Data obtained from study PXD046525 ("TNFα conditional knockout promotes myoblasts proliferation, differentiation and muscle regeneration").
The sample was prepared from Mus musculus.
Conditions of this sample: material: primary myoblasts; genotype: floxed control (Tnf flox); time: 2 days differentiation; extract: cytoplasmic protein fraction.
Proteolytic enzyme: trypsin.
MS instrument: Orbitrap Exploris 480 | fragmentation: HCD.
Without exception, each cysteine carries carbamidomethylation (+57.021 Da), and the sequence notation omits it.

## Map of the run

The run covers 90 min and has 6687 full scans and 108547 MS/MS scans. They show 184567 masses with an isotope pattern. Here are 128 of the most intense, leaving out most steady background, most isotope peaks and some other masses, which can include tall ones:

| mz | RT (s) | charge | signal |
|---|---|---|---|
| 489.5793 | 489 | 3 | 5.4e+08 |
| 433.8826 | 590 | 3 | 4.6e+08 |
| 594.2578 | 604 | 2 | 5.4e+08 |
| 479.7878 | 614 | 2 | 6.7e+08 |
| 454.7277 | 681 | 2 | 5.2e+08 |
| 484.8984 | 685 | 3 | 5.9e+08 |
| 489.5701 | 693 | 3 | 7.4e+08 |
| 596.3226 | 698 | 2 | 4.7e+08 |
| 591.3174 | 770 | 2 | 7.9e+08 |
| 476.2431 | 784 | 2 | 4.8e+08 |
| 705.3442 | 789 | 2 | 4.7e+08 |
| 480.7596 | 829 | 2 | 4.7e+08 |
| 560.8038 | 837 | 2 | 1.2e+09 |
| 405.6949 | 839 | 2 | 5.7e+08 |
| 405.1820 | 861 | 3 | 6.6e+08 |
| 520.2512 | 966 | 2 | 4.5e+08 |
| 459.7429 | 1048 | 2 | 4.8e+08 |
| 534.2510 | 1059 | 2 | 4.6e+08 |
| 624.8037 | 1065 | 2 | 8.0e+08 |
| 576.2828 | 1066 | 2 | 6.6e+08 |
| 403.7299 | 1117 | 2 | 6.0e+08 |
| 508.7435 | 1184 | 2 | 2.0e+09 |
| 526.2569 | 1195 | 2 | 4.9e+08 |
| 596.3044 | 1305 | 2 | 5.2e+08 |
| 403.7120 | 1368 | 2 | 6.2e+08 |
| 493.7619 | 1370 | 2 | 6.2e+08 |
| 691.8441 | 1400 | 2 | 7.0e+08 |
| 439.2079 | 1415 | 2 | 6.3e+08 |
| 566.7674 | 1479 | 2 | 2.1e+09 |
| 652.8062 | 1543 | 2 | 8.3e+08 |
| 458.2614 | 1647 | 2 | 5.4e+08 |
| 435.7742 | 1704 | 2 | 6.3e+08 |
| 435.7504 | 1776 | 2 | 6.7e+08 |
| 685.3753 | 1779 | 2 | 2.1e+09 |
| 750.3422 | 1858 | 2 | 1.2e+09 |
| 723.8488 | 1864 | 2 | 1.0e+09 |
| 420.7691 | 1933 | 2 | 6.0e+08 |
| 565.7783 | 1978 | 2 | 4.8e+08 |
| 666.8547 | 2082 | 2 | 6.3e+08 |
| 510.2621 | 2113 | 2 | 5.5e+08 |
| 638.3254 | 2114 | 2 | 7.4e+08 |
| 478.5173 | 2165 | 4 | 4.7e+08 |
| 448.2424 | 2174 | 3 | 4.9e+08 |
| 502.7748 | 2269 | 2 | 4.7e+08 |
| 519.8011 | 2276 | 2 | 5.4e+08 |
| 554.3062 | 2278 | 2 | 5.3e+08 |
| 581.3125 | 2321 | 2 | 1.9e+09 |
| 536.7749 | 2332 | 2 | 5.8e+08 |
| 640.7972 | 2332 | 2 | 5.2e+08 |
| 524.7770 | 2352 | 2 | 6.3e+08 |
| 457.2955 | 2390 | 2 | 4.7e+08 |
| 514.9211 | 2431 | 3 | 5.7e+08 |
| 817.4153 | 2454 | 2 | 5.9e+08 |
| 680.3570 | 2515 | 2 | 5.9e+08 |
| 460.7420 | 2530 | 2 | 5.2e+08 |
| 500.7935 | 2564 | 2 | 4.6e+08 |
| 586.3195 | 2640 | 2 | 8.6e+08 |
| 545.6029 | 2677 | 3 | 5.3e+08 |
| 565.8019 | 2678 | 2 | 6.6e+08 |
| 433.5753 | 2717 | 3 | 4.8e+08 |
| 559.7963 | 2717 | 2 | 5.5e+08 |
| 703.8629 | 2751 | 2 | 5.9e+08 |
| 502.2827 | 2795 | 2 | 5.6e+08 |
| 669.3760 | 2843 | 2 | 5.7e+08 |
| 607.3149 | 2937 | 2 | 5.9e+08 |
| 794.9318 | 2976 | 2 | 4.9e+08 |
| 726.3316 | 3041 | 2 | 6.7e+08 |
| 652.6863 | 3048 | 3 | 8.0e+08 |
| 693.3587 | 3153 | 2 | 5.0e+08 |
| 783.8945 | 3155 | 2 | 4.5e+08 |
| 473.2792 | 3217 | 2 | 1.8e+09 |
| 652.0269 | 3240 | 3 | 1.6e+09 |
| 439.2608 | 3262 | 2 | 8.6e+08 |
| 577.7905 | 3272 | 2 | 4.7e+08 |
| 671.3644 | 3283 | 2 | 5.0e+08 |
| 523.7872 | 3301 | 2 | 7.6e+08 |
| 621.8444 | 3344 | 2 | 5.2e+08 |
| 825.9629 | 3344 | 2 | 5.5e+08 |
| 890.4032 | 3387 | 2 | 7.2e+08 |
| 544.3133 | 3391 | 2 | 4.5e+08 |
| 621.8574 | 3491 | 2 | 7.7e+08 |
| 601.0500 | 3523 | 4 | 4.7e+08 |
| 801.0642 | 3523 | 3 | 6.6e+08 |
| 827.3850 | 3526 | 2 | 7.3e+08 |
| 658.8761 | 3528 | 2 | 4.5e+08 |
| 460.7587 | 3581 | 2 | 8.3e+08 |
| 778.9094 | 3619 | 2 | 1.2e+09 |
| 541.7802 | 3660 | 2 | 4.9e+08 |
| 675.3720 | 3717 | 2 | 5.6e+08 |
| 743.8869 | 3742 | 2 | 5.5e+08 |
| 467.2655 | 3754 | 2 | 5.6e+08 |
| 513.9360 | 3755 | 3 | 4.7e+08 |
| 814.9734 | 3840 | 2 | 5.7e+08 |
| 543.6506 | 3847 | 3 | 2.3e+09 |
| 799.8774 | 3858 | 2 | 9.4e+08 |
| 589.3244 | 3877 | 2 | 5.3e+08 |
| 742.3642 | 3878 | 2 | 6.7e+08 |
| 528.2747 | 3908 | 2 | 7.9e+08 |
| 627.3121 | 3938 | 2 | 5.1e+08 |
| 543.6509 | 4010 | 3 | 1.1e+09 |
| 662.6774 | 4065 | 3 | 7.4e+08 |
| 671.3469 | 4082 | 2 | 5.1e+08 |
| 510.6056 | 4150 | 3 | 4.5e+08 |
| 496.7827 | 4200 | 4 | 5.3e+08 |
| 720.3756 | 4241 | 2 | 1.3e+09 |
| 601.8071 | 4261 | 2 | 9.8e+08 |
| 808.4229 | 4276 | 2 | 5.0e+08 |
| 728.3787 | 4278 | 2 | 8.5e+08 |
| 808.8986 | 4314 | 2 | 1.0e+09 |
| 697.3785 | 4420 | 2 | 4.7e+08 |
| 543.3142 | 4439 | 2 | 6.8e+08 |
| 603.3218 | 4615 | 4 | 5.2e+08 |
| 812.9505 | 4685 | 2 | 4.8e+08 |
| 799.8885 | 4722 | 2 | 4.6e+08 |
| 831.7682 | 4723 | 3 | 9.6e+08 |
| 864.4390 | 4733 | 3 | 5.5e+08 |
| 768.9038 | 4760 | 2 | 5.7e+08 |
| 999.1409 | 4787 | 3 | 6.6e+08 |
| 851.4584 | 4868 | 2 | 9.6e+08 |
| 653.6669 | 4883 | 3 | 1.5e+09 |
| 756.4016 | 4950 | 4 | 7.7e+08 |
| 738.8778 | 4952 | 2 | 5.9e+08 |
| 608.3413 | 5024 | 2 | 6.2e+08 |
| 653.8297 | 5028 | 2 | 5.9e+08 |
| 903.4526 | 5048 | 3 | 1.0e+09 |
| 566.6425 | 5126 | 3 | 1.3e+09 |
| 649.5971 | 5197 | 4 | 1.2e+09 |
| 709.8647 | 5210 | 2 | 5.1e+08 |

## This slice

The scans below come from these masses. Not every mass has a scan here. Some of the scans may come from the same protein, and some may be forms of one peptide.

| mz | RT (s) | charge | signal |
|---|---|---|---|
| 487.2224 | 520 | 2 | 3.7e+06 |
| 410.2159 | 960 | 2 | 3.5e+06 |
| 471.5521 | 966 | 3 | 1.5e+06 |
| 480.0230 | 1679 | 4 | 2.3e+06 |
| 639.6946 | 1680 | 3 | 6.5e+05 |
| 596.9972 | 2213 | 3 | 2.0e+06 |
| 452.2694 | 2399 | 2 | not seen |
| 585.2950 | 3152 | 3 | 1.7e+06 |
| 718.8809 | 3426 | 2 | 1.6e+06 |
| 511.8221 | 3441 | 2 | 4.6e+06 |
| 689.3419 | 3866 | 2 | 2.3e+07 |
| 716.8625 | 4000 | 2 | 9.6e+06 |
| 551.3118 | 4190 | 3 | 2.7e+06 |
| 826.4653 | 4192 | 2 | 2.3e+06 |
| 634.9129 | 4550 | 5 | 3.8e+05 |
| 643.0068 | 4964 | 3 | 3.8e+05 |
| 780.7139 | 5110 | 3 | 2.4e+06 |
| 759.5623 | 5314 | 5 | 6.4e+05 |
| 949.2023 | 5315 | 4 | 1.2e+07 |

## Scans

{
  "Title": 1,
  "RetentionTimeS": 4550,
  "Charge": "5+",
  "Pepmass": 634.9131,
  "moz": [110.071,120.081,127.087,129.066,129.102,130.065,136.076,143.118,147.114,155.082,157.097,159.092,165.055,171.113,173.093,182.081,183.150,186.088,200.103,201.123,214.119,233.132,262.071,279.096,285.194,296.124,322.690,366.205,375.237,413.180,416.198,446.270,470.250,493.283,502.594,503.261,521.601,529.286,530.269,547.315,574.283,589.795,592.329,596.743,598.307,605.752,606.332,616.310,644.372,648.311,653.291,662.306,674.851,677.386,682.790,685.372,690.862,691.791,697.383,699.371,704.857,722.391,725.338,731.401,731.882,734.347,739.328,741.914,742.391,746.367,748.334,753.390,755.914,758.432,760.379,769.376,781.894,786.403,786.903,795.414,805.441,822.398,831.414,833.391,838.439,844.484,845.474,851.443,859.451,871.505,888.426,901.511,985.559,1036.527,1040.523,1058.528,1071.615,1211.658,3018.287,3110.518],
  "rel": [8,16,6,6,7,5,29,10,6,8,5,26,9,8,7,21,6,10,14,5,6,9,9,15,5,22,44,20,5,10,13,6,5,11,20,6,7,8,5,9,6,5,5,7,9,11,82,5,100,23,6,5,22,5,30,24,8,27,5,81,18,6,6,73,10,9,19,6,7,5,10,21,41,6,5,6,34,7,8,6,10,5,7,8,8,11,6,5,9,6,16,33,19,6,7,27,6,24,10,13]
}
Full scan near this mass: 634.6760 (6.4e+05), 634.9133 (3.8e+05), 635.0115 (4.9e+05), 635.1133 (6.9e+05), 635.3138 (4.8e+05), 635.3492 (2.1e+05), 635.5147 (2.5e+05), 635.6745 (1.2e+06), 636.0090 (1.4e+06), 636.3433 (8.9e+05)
Best match: ATPEHFHMQSESLIGPLMQTISHQHWK
Probability: 0.90
Protein: Dynein axonemal assembly factor 5 (Dnaaf5, B9EJR8)
Annotation: [(781.894, "y13++"), (682.790, "b12-H2O++"), (691.791, "b12++"), (159.092, "W immonium"), (648.311, "y10++"), (753.390, "y12++"), (502.594, "y12+++"), (739.328, "b13-H2O++"), (704.857, "y11++"), (120.081, "F immonium"), (748.334, "b13++"), (598.307, "y4+"), (155.082, "b2-H2O+"), (838.439, "y14++"), (110.071, "H immonium"), (833.391, "b15++"), (521.601, "y13+++"), (173.093, "b2+"), (129.102, "y1-H2O+"), (147.114, "y1+"), (574.283, "y9-NH3++"), (1036.527, "y8+"), (822.398, "y6+"), (470.250, "y3+")]

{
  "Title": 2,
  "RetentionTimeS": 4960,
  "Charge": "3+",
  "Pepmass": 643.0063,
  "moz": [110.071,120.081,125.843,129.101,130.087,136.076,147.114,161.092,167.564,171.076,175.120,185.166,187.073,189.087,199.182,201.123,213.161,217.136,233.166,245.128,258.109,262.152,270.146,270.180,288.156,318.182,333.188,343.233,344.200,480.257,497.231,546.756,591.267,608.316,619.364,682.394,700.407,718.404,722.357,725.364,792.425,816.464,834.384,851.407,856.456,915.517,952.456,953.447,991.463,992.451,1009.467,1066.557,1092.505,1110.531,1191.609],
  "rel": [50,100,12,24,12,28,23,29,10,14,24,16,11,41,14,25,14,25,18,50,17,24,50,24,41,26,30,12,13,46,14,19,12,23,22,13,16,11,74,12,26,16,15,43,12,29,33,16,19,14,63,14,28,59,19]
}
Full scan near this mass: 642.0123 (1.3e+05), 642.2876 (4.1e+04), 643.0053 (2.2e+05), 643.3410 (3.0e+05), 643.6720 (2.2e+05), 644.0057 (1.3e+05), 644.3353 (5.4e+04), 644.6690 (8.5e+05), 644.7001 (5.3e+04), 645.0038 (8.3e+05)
Best match: TSVLFGLVTGTENQFASR
Probability: 0.99
Protein: Conserved oligomeric Golgi complex subunit 1 (Cog1, Q9Z160)
Annotation: [(120.081, "F immonium"), (722.357, "y6+"), (1009.467, "y9+"), (1110.531, "y10+"), (270.146, "b3-H2O+"), (245.128, "y2-NH3+"), (480.257, "y4+"), (851.407, "y7+"), (189.087, "b2+"), (288.156, "b3+"), (952.456, "y8+"), (333.188, "y3+"), (161.092, "a2+"), (1092.505, "y10-H2O+"), (318.182, "internal LFG"), (201.123, "internal VT"), (262.152, "y2+"), (175.120, "y1+"), (270.180, "internal GLV"), (608.316, "y5+"), (546.756, "y10-H2O++"), (991.463, "y9-H2O+"), (700.407, "b7-H2O+"), (185.166, "internal VL-CO"), (834.384, "y7-NH3+"), (992.451, "y9-NH3+"), (171.076, "b2-H2O+"), (213.161, "internal VL"), (718.404, "b7+")]

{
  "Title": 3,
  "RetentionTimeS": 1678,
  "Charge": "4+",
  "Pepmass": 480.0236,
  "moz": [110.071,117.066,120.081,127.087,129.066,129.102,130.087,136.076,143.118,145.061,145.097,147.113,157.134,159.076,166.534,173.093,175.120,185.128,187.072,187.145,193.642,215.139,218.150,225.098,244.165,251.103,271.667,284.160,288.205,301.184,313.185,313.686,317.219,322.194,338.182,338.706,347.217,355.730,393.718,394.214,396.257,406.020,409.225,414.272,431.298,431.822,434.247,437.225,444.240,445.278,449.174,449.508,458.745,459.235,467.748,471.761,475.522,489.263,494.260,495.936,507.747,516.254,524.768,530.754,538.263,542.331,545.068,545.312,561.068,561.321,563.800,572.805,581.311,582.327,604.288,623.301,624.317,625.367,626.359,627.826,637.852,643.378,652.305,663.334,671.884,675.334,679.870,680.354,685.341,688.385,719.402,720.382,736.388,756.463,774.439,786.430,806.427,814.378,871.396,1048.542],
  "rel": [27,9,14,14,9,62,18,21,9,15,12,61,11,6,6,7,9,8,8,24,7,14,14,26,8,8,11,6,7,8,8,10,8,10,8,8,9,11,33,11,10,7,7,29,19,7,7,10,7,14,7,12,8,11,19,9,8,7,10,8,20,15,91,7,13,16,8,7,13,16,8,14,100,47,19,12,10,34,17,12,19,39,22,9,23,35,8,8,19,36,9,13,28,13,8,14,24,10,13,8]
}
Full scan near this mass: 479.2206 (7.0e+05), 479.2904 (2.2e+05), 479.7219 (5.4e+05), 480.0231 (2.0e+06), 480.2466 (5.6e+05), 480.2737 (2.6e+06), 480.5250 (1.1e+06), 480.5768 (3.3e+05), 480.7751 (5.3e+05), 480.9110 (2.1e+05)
Best match: KATIQTLLNQSHHGAGIK
Probability: 0.99
Protein: Conserved oligomeric Golgi complex subunit 1 (Cog1, Q9Z160)
Annotation: [(581.311, "y11++"), (524.768, "y10++"), (129.102, "y1-H2O+"), (147.113, "y1+"), (643.378, "b6+"), (625.367, "b6-H2O+"), (414.272, "b4+"), (110.071, "H immonium"), (225.098, "internal SH"), (187.145, "internal TI-CO"), (806.427, "y8+"), (637.852, "y12++"), (467.748, "y9++"), (130.087, "y1-NH3+"), (542.331, "b5+"), (516.254, "y10-NH3++"), (445.278, "y5+"), (215.139, "internal TI"), (756.463, "b7+"), (145.097, "internal AT-CO"), (271.667, "b5++"), (459.235, "y9-NH3++"), (322.194, "b6++"), (396.257, "b4-H2O+"), (719.402, "y7+"), (129.066, "internal GA"), (301.184, "b3+"), (313.185, "b6-H2O++"), (679.870, "y13-NH3++"), (317.219, "y3+"), (458.745, "y9-H2O++"), (475.522, "parent-H2O++++"), (173.093, "internal AT"), (284.160, "b3-NH3+")]

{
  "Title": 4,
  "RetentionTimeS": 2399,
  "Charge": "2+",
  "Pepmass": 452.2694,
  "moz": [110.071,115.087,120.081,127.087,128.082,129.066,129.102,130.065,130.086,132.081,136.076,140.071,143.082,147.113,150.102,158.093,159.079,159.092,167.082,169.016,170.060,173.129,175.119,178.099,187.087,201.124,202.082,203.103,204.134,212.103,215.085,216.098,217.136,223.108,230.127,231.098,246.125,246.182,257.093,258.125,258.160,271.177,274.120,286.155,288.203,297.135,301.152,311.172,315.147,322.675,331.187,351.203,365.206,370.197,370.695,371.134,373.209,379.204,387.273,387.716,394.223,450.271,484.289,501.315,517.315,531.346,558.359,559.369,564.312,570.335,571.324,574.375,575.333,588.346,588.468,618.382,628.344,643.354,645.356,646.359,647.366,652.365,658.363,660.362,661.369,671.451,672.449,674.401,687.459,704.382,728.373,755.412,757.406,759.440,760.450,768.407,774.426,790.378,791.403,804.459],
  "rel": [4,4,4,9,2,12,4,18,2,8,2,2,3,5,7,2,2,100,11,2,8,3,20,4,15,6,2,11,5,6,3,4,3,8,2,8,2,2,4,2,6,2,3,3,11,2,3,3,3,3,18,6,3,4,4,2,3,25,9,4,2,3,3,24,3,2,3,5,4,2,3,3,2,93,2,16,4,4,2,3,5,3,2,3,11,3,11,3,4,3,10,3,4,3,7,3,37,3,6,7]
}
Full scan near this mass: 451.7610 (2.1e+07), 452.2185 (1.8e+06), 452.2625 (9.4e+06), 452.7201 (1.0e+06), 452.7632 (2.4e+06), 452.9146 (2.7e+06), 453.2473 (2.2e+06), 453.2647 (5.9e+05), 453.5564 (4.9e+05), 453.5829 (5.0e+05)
Best match: VWSTALVK
Probability: 0.95
Protein: Conserved oligomeric Golgi complex subunit 1 (Cog1, Q9Z160)
Annotation: [(159.092, "W immonium"), (618.382, "y6+"), (804.459, "y7+"), (258.160, "a2+"), (147.113, "y1+"), (129.102, "y1-H2O+"), (286.155, "b2+"), (531.346, "y5+"), (130.086, "y1-NH3+"), (658.363, "b6+"), (394.223, "y7-NH3++"), (246.182, "y2+")]

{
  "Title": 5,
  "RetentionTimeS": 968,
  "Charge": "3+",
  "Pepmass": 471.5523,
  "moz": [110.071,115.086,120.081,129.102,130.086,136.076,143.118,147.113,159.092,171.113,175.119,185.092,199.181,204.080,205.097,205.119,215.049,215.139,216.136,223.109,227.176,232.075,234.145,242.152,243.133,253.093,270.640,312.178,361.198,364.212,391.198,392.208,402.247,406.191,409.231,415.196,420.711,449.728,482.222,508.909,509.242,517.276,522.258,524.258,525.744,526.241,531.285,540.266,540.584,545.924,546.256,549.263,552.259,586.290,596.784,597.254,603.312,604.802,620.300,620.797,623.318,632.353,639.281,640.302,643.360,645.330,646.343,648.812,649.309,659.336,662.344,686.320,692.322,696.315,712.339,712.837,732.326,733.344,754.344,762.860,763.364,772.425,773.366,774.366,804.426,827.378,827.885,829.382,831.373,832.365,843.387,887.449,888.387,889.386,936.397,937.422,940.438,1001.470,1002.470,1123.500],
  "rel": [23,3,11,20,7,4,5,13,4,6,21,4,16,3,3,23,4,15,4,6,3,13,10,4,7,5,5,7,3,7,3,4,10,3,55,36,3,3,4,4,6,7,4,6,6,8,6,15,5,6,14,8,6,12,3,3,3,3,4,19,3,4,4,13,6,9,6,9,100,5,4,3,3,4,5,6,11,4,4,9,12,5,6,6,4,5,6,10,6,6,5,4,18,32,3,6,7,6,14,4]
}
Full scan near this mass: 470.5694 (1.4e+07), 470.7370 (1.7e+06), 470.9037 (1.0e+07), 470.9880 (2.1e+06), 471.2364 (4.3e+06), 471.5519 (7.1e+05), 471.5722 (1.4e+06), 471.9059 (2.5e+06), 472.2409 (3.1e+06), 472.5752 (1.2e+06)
Best match: ACLQPSTDPHMR
Probability: 0.90
Protein: Dynein axonemal assembly factor 5 (Dnaaf5, B9EJR8)
Annotation: [(110.071, "H immonium"), (175.119, "y1+"), (540.266, "y4+"), (232.075, "b2+"), (526.241, "y9-NH3++"), (940.438, "y8+"), (552.259, "b5-H2O+"), (525.744, "y9-H2O++"), (270.640, "y4++"), (843.387, "y7+"), (522.258, "y4-H2O+"), (639.281, "b6-H2O+"), (204.080, "a2+")]

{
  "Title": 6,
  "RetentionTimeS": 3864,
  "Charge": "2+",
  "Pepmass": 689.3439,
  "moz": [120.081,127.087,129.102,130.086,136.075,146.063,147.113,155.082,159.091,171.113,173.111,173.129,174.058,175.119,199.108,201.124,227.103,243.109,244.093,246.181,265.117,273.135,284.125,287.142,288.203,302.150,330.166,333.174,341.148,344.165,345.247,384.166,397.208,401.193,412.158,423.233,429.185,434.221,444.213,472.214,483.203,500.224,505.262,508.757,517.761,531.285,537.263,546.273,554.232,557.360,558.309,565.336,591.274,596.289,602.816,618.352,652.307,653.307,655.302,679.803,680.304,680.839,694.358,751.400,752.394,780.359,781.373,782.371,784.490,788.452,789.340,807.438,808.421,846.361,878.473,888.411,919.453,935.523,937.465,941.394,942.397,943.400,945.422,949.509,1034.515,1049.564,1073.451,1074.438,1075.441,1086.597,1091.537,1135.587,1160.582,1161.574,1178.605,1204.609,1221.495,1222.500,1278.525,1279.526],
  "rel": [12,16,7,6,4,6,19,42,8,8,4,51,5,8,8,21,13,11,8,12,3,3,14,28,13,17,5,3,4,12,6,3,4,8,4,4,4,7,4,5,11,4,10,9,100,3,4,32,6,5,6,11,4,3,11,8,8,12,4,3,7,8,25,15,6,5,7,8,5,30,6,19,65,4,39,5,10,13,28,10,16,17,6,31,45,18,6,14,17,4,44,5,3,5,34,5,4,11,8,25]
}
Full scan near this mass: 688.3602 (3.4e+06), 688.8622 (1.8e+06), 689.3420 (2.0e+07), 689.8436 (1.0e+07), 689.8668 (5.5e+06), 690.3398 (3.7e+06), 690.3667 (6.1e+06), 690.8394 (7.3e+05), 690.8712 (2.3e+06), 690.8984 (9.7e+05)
Best match: [Delta:H(2)C(2)]-M[Oxidation]LGPEGGEGYVVK
Probability: 0.90
Protein: Heterogeneous nuclear ribonucleoprotein F (Hnrnpf, Q9Z2X1)
Annotation: [(517.761, "y10++"), (808.421, "y8+"), (1034.515, "y10+"), (1091.537, "y11+"), (546.273, "y11++"), (937.465, "y9+"), (287.142, "b2+"), (147.113, "y1+"), (751.400, "y7+"), (284.125, "internal GPE"), (344.165, "b3+"), (246.181, "y2+"), (565.336, "y5+"), (602.816, "y12++"), (919.453, "y9-H2O+"), (508.757, "y10-H2O++"), (244.093, "internal EGG"), (129.102, "y1-H2O+"), (146.063, "a1+"), (345.247, "y3+"), (130.086, "y1-NH3+"), (174.058, "b1+"), (397.208, "internal LGPE"), (537.263, "y11-H2O++"), (136.075, "Y immonium"), (341.148, "internal GPEG")]

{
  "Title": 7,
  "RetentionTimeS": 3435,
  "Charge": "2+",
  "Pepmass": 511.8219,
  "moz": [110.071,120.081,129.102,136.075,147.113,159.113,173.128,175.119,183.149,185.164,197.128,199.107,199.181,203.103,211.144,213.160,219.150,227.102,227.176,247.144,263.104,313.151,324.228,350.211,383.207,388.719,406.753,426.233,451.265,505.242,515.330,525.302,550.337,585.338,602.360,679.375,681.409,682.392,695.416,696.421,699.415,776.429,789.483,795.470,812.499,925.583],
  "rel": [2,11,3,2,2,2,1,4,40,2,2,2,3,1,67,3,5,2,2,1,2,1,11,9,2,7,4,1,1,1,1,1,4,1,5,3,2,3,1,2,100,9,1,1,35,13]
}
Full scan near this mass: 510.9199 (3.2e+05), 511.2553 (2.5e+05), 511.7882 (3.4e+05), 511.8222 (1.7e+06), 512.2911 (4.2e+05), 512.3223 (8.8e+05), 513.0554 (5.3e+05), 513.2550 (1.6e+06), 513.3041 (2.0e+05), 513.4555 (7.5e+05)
Best match: no confident match

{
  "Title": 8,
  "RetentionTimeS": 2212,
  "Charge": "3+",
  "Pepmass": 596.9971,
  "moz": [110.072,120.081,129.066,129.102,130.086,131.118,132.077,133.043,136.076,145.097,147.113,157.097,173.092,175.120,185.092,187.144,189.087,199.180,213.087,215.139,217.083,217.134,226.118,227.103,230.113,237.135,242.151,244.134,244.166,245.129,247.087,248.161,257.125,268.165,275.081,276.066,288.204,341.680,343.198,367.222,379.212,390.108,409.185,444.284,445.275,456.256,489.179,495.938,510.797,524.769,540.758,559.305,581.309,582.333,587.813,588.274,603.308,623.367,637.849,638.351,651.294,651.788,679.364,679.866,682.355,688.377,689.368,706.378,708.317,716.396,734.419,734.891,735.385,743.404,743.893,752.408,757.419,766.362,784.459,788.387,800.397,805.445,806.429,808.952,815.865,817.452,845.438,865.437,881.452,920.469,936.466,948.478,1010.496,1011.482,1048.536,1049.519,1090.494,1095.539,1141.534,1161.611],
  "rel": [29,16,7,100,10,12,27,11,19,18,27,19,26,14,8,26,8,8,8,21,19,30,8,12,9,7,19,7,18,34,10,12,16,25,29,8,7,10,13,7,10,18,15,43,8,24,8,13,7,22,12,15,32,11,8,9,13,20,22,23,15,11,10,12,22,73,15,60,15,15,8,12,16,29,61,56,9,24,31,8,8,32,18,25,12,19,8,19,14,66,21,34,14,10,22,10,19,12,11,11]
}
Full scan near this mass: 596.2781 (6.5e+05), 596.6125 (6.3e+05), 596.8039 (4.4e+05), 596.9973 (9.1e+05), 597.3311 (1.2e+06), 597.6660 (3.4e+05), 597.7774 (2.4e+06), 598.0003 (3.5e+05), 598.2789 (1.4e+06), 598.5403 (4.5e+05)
Compared with scan 3, the neutral mass is about 128.10 Da lighter. Shared peaks include scan 3's y1+, y5+, y8+, y10++, y11++ and y12++. Moved by the same mass: that scan's b3+ to 173.092 (b2+ here).
Best match: ATIQTLLNQSHHGAGIK
Probability: 0.99
Protein: Conserved oligomeric Golgi complex subunit 1 (Cog1, Q9Z160)
Annotation: [(129.102, "y1-H2O+"), (688.377, "y13++"), (743.893, "y14-NH3++"), (752.408, "y14++"), (581.309, "y11++"), (110.072, "H immonium"), (743.404, "y14-H2O++"), (147.113, "y1+"), (173.092, "b2+"), (268.165, "b3-H2O+"), (808.952, "y15++"), (638.351, "y12++ M+1"), (1048.536, "y10+"), (524.769, "y10++"), (637.849, "y12++"), (242.151, "internal AGI"), (806.429, "y8+"), (145.097, "a2+"), (343.198, "internal TIQ"), (679.866, "y13-NH3++"), (582.333, "y6+"), (1161.611, "y11+"), (679.364, "y13-H2O++"), (130.086, "y1-NH3+"), (445.275, "y5+")]
Likely interfering peptide: NCDVFDPVTK, 2+, precursor 597.78. Ions: y2+ 248.161, b2+ 275.081, b3+ 390.108, y4+ 444.284, b4+ 489.179, y5+ 559.305, y6+ 706.378, y7+ 805.445, y8+ 920.469

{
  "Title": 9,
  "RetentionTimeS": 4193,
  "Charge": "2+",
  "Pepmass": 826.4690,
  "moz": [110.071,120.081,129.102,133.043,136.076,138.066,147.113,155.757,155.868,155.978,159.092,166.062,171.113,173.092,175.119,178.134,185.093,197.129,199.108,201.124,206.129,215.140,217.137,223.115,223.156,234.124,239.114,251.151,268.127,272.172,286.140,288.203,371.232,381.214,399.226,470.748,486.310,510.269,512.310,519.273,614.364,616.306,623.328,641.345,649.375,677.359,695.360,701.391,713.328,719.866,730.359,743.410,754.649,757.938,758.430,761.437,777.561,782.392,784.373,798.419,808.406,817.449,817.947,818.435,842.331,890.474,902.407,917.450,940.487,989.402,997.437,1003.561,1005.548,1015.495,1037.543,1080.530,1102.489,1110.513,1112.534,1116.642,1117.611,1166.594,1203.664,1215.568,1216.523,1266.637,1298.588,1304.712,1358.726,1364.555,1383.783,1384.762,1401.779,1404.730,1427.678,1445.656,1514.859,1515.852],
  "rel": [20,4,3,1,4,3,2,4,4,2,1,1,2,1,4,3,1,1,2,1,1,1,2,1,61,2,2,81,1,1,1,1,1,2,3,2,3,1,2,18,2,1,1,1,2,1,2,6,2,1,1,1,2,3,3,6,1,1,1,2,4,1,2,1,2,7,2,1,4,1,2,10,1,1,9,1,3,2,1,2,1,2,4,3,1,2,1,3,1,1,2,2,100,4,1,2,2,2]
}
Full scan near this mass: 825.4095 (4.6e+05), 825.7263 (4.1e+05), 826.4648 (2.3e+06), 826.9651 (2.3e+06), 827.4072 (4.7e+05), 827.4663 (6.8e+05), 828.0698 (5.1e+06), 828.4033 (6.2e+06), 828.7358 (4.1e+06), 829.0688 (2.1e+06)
Best match: HLPTSIIEFQPTLR
Probability: 0.90
Protein: Conserved oligomeric Golgi complex subunit 1 (Cog1, Q9Z160)
Annotation: [(1401.779, "y12+"), (251.151, "b2+"), (223.156, "a2+"), (110.071, "H immonium"), (1003.561, "y8+"), (890.474, "y7+"), (701.391, "y12++"), (761.437, "y6+"), (120.081, "F immonium"), (1203.664, "y10+"), (175.119, "y1+"), (486.310, "y4+"), (1304.712, "y11+"), (757.938, "y13++"), (399.226, "internal LPTS"), (1515.852, "y13+ M+1"), (1116.642, "y9+"), (1514.859, "y13+"), (1384.762, "y12-NH3+"), (199.108, "internal PT"), (171.113, "internal PT-CO"), (614.364, "y5+"), (512.310, "internal PTSII"), (649.375, "b6+"), (817.947, "parent-NH3++"), (286.140, "internal PTS"), (817.449, "parent-H2O++"), (215.140, "internal TL"), (268.127, "internal PTS-H2O"), (623.328, "b11-H2O++"), (201.124, "internal SI"), (197.129, "internal TL-H2O"), (288.203, "y2+")]

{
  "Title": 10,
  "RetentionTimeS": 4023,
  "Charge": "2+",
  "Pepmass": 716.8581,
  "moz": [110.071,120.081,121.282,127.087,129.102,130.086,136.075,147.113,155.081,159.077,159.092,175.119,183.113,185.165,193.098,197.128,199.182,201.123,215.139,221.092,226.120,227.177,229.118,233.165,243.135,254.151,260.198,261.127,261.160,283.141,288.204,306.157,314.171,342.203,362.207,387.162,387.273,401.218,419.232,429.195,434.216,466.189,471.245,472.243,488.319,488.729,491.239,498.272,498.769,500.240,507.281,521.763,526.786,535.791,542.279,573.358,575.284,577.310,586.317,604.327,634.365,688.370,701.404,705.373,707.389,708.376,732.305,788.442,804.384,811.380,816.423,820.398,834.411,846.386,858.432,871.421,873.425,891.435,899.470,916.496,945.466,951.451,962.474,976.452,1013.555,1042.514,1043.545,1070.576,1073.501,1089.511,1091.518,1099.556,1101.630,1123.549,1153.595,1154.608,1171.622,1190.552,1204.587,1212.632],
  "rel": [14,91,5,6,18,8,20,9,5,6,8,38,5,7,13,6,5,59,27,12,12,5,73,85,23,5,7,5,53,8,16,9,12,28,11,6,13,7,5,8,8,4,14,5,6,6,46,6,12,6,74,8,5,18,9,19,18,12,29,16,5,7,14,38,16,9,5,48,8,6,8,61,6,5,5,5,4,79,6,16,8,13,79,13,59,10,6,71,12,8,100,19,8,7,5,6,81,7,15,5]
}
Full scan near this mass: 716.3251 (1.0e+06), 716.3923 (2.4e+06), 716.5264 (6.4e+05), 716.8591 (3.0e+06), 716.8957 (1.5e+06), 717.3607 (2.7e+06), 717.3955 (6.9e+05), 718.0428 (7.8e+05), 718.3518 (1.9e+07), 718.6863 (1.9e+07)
Best match: DLIEAADTIGQMR
Probability: 0.99
Protein: Conserved oligomeric Golgi complex subunit 1 (Cog1, Q9Z160)
Annotation: [(1091.518, "y10+"), (891.435, "y8+"), (962.474, "y9+"), (229.118, "b2+"), (820.398, "y7+"), (201.123, "a2+"), (491.239, "y4+"), (705.373, "y6+"), (175.119, "y1+"), (342.203, "b3+"), (604.327, "y5+"), (1204.587, "y11+"), (471.245, "b4+"), (314.171, "internal IEA"), (1073.501, "y10-H2O+"), (306.157, "y2+"), (542.279, "b5+"), (434.216, "y3+"), (811.380, "b8-H2O+"), (873.425, "y8-H2O+")]
Likely interfering peptide: FLTGPQSQWVLR, 2+, precursor 716.40. Ions: b2+ 261.160, y2+ 288.204, b3+ 362.207, y3+ 387.273, b4+ 419.232, y6+ 788.442, y7+ 916.496, y8+ 1013.555, y9+ 1070.576, y10+ 1171.622

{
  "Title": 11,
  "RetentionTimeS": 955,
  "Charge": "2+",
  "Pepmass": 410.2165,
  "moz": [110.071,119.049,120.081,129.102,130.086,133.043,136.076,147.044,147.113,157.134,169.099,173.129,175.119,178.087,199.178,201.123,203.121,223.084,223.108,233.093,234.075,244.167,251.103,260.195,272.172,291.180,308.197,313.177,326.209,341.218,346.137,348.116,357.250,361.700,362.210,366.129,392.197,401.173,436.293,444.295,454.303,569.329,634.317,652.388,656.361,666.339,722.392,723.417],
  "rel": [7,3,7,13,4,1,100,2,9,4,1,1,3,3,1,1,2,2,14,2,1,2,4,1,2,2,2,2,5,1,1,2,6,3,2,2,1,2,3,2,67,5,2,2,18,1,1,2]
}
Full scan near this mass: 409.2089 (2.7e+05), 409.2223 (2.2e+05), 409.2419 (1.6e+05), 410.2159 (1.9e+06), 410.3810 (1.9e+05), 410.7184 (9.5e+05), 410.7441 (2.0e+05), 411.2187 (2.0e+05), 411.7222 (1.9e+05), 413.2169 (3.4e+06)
Best match: YSDPPLK
Probability: 0.99
Protein: Heterogeneous nuclear ribonucleoprotein F (Hnrnpf, Q9Z2X1)
Annotation: [(136.076, "Y immonium"), (454.303, "y4+"), (656.361, "y6+"), (223.108, "a2+"), (129.102, "y1-H2O+"), (147.113, "y1+"), (357.250, "y3+"), (569.329, "y5+"), (130.086, "y1-NH3+"), (251.103, "b2+"), (436.293, "y4-H2O+"), (366.129, "b3+"), (348.116, "b3-H2O+"), (308.197, "internal PPL"), (233.093, "b2-H2O+"), (260.195, "y2+")]

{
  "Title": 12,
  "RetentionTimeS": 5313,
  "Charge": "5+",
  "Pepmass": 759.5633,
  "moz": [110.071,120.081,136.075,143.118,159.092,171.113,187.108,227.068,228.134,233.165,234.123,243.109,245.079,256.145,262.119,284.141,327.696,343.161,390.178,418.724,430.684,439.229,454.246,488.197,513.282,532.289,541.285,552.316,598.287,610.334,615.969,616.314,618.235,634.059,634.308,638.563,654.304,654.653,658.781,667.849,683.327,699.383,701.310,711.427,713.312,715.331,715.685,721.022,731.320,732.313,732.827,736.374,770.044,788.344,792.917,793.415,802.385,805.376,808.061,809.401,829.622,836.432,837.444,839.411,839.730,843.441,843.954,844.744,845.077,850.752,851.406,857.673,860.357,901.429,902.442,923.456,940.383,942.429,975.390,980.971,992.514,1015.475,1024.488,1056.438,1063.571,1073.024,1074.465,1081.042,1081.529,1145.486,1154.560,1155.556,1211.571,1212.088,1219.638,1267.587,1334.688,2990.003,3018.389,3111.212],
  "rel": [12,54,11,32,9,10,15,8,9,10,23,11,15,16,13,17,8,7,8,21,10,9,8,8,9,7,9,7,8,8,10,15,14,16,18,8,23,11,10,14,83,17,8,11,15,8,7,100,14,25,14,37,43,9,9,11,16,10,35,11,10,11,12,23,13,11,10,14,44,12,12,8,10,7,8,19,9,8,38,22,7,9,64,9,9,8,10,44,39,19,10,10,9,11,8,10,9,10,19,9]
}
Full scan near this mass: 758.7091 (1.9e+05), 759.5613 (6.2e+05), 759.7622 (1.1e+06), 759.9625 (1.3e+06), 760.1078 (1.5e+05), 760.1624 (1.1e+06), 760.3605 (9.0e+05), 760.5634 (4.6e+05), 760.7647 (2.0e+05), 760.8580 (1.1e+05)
Best match: GLPWSCSIEDVQNFLSDCTIHDGVAGVHFIYTR
Probability: 0.99
Protein: Heterogeneous nuclear ribonucleoprotein F (Hnrnpf, Q9Z2X1)
Annotation: [(721.022, "y19+++"), (683.327, "y18+++"), (1024.488, "y18++"), (120.081, "F immonium"), (1081.042, "y19++"), (770.044, "y20+++"), (736.374, "y13++"), (808.061, "y21+++"), (143.118, "a2+"), (234.123, "internal NF-CO"), (980.971, "y17++"), (418.724, "y6++"), (1145.486, "b10+"), (923.456, "y16++"), (699.383, "y5+"), (284.141, "internal PW"), (256.145, "internal PW-CO"), (245.079, "internal ED"), (667.849, "y12++"), (618.235, "internal PWSCS"), (731.320, "internal PWSCSI"), (262.119, "internal NF"), (850.752, "y22+++"), (110.071, "H immonium"), (836.432, "y6+"), (793.415, "y14++ M+1"), (243.109, "internal QN"), (843.441, "y15++"), (136.075, "Y immonium"), (615.969, "y16+++"), (171.113, "b2+"), (1154.560, "y20++"), (788.344, "b7+"), (541.285, "b5+"), (1063.571, "y9+"), (1334.688, "y12+"), (1211.571, "y21++"), (792.917, "y14++"), (513.282, "a5+"), (439.229, "y3+"), (1015.475, "y18-H2O++"), (159.092, "W immonium"), (228.134, "internal VQ"), (454.246, "b4+"), (610.334, "y11++"), (227.068, "internal ED-H2O"), (390.178, "internal QNF"), (701.310, "b6+"), (532.289, "y9++"), (343.161, "internal DVQ"), (552.316, "y4+"), (901.429, "b8+")]

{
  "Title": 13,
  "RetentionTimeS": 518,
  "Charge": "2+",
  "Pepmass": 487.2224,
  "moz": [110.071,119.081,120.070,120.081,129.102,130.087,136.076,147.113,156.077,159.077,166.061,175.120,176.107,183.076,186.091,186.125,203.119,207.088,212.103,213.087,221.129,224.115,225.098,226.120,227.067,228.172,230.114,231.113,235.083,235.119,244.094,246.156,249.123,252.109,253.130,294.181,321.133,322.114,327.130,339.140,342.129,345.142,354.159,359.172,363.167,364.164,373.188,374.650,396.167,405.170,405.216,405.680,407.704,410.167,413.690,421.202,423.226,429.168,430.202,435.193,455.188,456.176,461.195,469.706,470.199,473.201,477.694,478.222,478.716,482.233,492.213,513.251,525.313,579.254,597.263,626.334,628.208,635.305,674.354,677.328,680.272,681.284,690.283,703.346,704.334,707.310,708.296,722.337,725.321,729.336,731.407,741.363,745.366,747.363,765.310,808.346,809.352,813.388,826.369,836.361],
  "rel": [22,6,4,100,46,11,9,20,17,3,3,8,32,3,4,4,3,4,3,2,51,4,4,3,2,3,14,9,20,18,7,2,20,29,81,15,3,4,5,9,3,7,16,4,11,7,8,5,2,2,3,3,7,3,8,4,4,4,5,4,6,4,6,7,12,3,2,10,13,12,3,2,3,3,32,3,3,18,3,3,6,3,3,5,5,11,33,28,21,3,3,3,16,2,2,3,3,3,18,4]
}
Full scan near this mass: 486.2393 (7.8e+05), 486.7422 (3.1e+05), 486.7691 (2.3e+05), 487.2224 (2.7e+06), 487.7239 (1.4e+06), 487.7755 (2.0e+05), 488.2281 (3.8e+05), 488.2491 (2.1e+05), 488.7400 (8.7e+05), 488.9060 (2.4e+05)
Best match: NHSPDEFK
Probability: 0.99
Protein: Enoyl-[acyl-carrier-protein] reductase, mitochondrial (Mecr, Q9DCS3)
Annotation: [(120.081, "F immonium"), (129.102, "y1-H2O+"), (252.109, "b2+"), (722.337, "y6+"), (110.071, "H immonium"), (235.083, "b2-NH3+"), (147.113, "y1+"), (635.305, "y5+"), (294.181, "y2+"), (130.087, "y1-NH3+"), (478.222, "parent-H2O++"), (339.140, "b3+"), (680.272, "b6+"), (430.202, "y7++"), (704.334, "y6-H2O+"), (322.114, "b3-NH3+"), (423.226, "y3+"), (224.115, "a2+"), (342.129, "internal PDE"), (405.216, "y3-H2O+"), (321.133, "b3-H2O+"), (405.170, "b7-H2O++")]

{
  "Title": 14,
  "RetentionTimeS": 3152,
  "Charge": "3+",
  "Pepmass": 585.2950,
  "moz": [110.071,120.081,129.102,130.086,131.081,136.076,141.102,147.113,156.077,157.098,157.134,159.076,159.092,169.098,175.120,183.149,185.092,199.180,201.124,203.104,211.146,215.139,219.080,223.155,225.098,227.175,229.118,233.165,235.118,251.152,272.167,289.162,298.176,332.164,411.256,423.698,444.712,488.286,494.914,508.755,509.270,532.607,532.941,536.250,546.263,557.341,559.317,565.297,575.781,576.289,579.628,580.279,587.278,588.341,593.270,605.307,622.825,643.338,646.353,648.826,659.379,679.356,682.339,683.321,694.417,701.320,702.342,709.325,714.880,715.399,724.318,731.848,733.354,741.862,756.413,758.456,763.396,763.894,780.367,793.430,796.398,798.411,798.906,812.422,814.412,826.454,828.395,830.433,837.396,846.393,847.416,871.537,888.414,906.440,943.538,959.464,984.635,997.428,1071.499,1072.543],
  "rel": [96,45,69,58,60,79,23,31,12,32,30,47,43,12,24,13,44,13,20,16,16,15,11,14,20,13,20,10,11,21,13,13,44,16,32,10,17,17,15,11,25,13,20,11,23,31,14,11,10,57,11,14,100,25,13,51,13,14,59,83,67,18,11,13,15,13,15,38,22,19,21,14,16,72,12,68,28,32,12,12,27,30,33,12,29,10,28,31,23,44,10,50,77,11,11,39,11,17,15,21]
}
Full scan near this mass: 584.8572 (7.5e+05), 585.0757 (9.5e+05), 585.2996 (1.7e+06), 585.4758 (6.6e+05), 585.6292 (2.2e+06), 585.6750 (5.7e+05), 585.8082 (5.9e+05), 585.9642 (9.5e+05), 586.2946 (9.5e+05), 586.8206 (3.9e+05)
Best match: SALWSHLLHYQENR
Probability: 0.90
Protein: DENN domain-containing protein 5A (Dennd5a, Q6PAL8)
Annotation: [(110.071, "H immonium"), (648.826, "y10++"), (136.076, "Y immonium"), (741.862, "y11++"), (131.081, "a2+"), (605.307, "y9++"), (159.076, "b2+"), (846.393, "y6+"), (159.092, "W immonium"), (959.464, "y7+"), (709.325, "y5+"), (798.906, "y12++ M+1"), (798.411, "y12++"), (175.120, "y1+"), (546.263, "y4+"), (1072.543, "y8+"), (532.941, "y12+++ M+1"), (733.354, "b12++"), (494.914, "y11+++"), (289.162, "y2+"), (532.607, "y12+++"), (579.628, "parent-NH3+++"), (682.339, "b6+"), (423.698, "y6++")]
Likely interfering peptide: SPILVATAVAAR, 2+, precursor 584.86. Ions: b2+ 185.092, b3+ 298.176, y7+ 659.379, y8+ 758.456, y9+ 871.537

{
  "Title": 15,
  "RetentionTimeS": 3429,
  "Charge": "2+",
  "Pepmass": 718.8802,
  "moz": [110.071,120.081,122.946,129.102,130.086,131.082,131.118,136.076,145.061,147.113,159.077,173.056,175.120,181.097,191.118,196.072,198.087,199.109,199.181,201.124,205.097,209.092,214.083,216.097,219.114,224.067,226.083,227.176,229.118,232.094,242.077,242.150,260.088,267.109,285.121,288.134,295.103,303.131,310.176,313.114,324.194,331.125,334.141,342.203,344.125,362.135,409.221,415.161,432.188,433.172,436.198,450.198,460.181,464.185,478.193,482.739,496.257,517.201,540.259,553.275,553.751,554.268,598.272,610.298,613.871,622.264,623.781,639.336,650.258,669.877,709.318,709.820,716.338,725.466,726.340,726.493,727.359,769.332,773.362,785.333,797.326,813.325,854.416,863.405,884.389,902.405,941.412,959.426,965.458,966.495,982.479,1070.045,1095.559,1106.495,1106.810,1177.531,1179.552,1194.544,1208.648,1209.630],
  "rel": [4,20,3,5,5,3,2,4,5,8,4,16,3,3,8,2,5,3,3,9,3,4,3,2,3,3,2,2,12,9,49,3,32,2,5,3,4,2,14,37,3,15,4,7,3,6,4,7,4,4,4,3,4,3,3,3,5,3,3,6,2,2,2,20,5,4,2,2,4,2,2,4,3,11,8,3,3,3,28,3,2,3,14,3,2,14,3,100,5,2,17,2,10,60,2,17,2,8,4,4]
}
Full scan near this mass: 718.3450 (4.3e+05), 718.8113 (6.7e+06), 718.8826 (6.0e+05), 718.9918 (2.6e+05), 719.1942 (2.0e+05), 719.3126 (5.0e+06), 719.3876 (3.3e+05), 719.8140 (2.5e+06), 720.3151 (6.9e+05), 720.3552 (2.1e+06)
Best match: EVLLQQSVMAYR
Probability: 0.90
Protein: Conserved oligomeric Golgi complex subunit 1 (Cog1, Q9Z160)
Annotation: [(982.479, "y8+"), (854.416, "y7+"), (229.118, "b2+"), (1095.559, "y9+"), (201.124, "a2+"), (342.203, "b3+"), (965.458, "y8-NH3+"), (1208.648, "y10+"), (136.076, "Y immonium"), (409.221, "y3+"), (175.120, "y1+"), (482.739, "y8-H2O++"), (324.194, "b3-H2O+"), (540.259, "y4+"), (639.336, "y5+")]
Likely interfering peptide: DGSAFGEYGGWYK, 2+, precursor 718.81. Ions: y1+ 147.113, b2+ 173.056, b3+ 260.088, y2+ 310.176, b4+ 331.125, b5+ 478.193, y3+ 496.257, y4+ 553.275, y5+ 610.298, y6+ 773.362, y7+ 902.405, y8+ 959.426, y9+ 1106.495, y10+ 1177.531

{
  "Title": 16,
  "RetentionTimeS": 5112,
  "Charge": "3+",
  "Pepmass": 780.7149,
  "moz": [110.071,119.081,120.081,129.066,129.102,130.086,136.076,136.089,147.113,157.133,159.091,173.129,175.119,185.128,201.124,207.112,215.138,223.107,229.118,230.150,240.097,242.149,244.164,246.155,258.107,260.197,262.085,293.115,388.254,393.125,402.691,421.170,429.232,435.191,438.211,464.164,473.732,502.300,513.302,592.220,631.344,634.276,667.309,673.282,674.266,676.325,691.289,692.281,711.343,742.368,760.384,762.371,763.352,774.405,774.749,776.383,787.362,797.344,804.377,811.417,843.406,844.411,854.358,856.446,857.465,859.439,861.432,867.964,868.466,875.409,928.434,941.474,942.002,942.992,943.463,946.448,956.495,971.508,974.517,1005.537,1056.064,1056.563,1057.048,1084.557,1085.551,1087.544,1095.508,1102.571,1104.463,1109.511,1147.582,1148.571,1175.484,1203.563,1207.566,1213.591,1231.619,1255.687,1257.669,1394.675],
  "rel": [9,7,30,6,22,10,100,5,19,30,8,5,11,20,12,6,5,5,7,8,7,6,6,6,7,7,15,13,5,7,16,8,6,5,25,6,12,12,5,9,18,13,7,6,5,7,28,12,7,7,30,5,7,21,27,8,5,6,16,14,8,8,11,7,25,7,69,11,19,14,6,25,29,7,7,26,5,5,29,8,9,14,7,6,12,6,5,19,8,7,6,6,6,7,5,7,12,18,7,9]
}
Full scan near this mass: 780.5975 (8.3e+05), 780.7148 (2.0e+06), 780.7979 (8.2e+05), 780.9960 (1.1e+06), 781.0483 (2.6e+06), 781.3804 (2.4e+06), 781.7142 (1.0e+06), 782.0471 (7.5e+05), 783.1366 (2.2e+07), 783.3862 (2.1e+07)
Best match: TCMAQVIAAYEQLTEENQIK
Probability: 0.99
Protein: Conserved oligomeric Golgi complex subunit 1 (Cog1, Q9Z160)
Annotation: [(136.076, "Y immonium"), (861.432, "y7+"), (760.384, "y6+"), (157.133, "internal IA-CO"), (974.517, "y8+"), (691.289, "b6+"), (946.448, "b9+"), (129.102, "y1-H2O+"), (185.128, "internal IA"), (147.113, "y1+"), (1102.571, "y9+"), (631.344, "y5+"), (804.377, "b7+"), (262.085, "b2+"), (875.409, "b8+"), (293.115, "internal YE"), (1231.619, "y10+"), (502.300, "y4+"), (1085.551, "y9-NH3+"), (130.086, "y1-NH3+"), (592.220, "b5+"), (1394.675, "y11+"), (421.170, "internal YEQ"), (844.411, "y7-NH3+"), (776.383, "a7+"), (1109.511, "b10+"), (240.097, "internal EQ-H2O"), (260.197, "y2+"), (393.125, "b3+"), (1213.591, "y10-H2O+"), (258.107, "internal EQ"), (742.368, "y6-H2O+"), (673.282, "b6-H2O+"), (242.149, "internal QL"), (928.434, "b9-H2O+"), (464.164, "b4+"), (1084.557, "y9-H2O+"), (956.495, "y8-H2O+"), (674.266, "b6-NH3+"), (388.254, "y3+"), (215.138, "internal LT")]

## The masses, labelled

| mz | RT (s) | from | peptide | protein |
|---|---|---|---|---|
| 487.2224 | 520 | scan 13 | NHSPDEFK | Mecr |
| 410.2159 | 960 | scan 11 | YSDPPLK | Hnrnpf |
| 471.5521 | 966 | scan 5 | ACLQPSTDPHMR | Dnaaf5 |
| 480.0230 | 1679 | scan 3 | KATIQTLLNQSHHGAGIK | Cog1 |
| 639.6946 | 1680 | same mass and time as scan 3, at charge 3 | KATIQTLLNQSHHGAGIK | Cog1 |
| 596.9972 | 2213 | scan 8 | ATIQTLLNQSHHGAGIK | Cog1 |
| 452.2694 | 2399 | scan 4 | VWSTALVK | Cog1 |
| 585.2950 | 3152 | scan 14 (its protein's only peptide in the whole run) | SALWSHLLHYQENR | Dennd5a (rests on one peptide) |
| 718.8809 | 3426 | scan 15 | EVLLQQSVMAYR | Cog1 |
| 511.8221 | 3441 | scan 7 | unlabelled | - |
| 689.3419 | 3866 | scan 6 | [Delta:H(2)C(2)]-M[Oxidation]LGPEGGEGYVVK | Hnrnpf |
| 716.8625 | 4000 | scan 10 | DLIEAADTIGQMR | Cog1 |
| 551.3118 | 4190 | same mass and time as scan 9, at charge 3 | HLPTSIIEFQPTLR | Cog1 |
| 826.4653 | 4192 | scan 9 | HLPTSIIEFQPTLR | Cog1 |
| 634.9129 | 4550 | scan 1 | ATPEHFHMQSESLIGPLMQTISHQHWK | Dnaaf5 |
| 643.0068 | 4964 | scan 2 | TSVLFGLVTGTENQFASR | Cog1 |
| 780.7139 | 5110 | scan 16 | TCMAQVIAAYEQLTEENQIK | Cog1 |
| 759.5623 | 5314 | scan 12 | GLPWSCSIEDVQNFLSDCTIHDGVAGVHFIYTR | Hnrnpf |
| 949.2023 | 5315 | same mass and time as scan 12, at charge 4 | GLPWSCSIEDVQNFLSDCTIHDGVAGVHFIYTR | Hnrnpf |

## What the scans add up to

- Scans 1 and 5: 2 peptides of Dynein axonemal assembly factor 5 (Dnaaf5, B9EJR8). These scans cover residues 194-220 and 609-620 of its 853 residues.
- Scans 2, 3, 4, 8, 9, 10, 15 and 16: 8 peptides of Conserved oligomeric Golgi complex subunit 1 (Cog1, Q9Z160). These scans cover residues 58-70, 234-251, 322-335, 670-689, 773-792 and 870-887 of its 980 residues.
- Scans 6, 11 and 12: 3 peptides of Heterogeneous nuclear ribonucleoprotein F (Hnrnpf, Q9Z2X1). These scans cover residues 2-14, 17-49 and 194-200 of its 415 residues.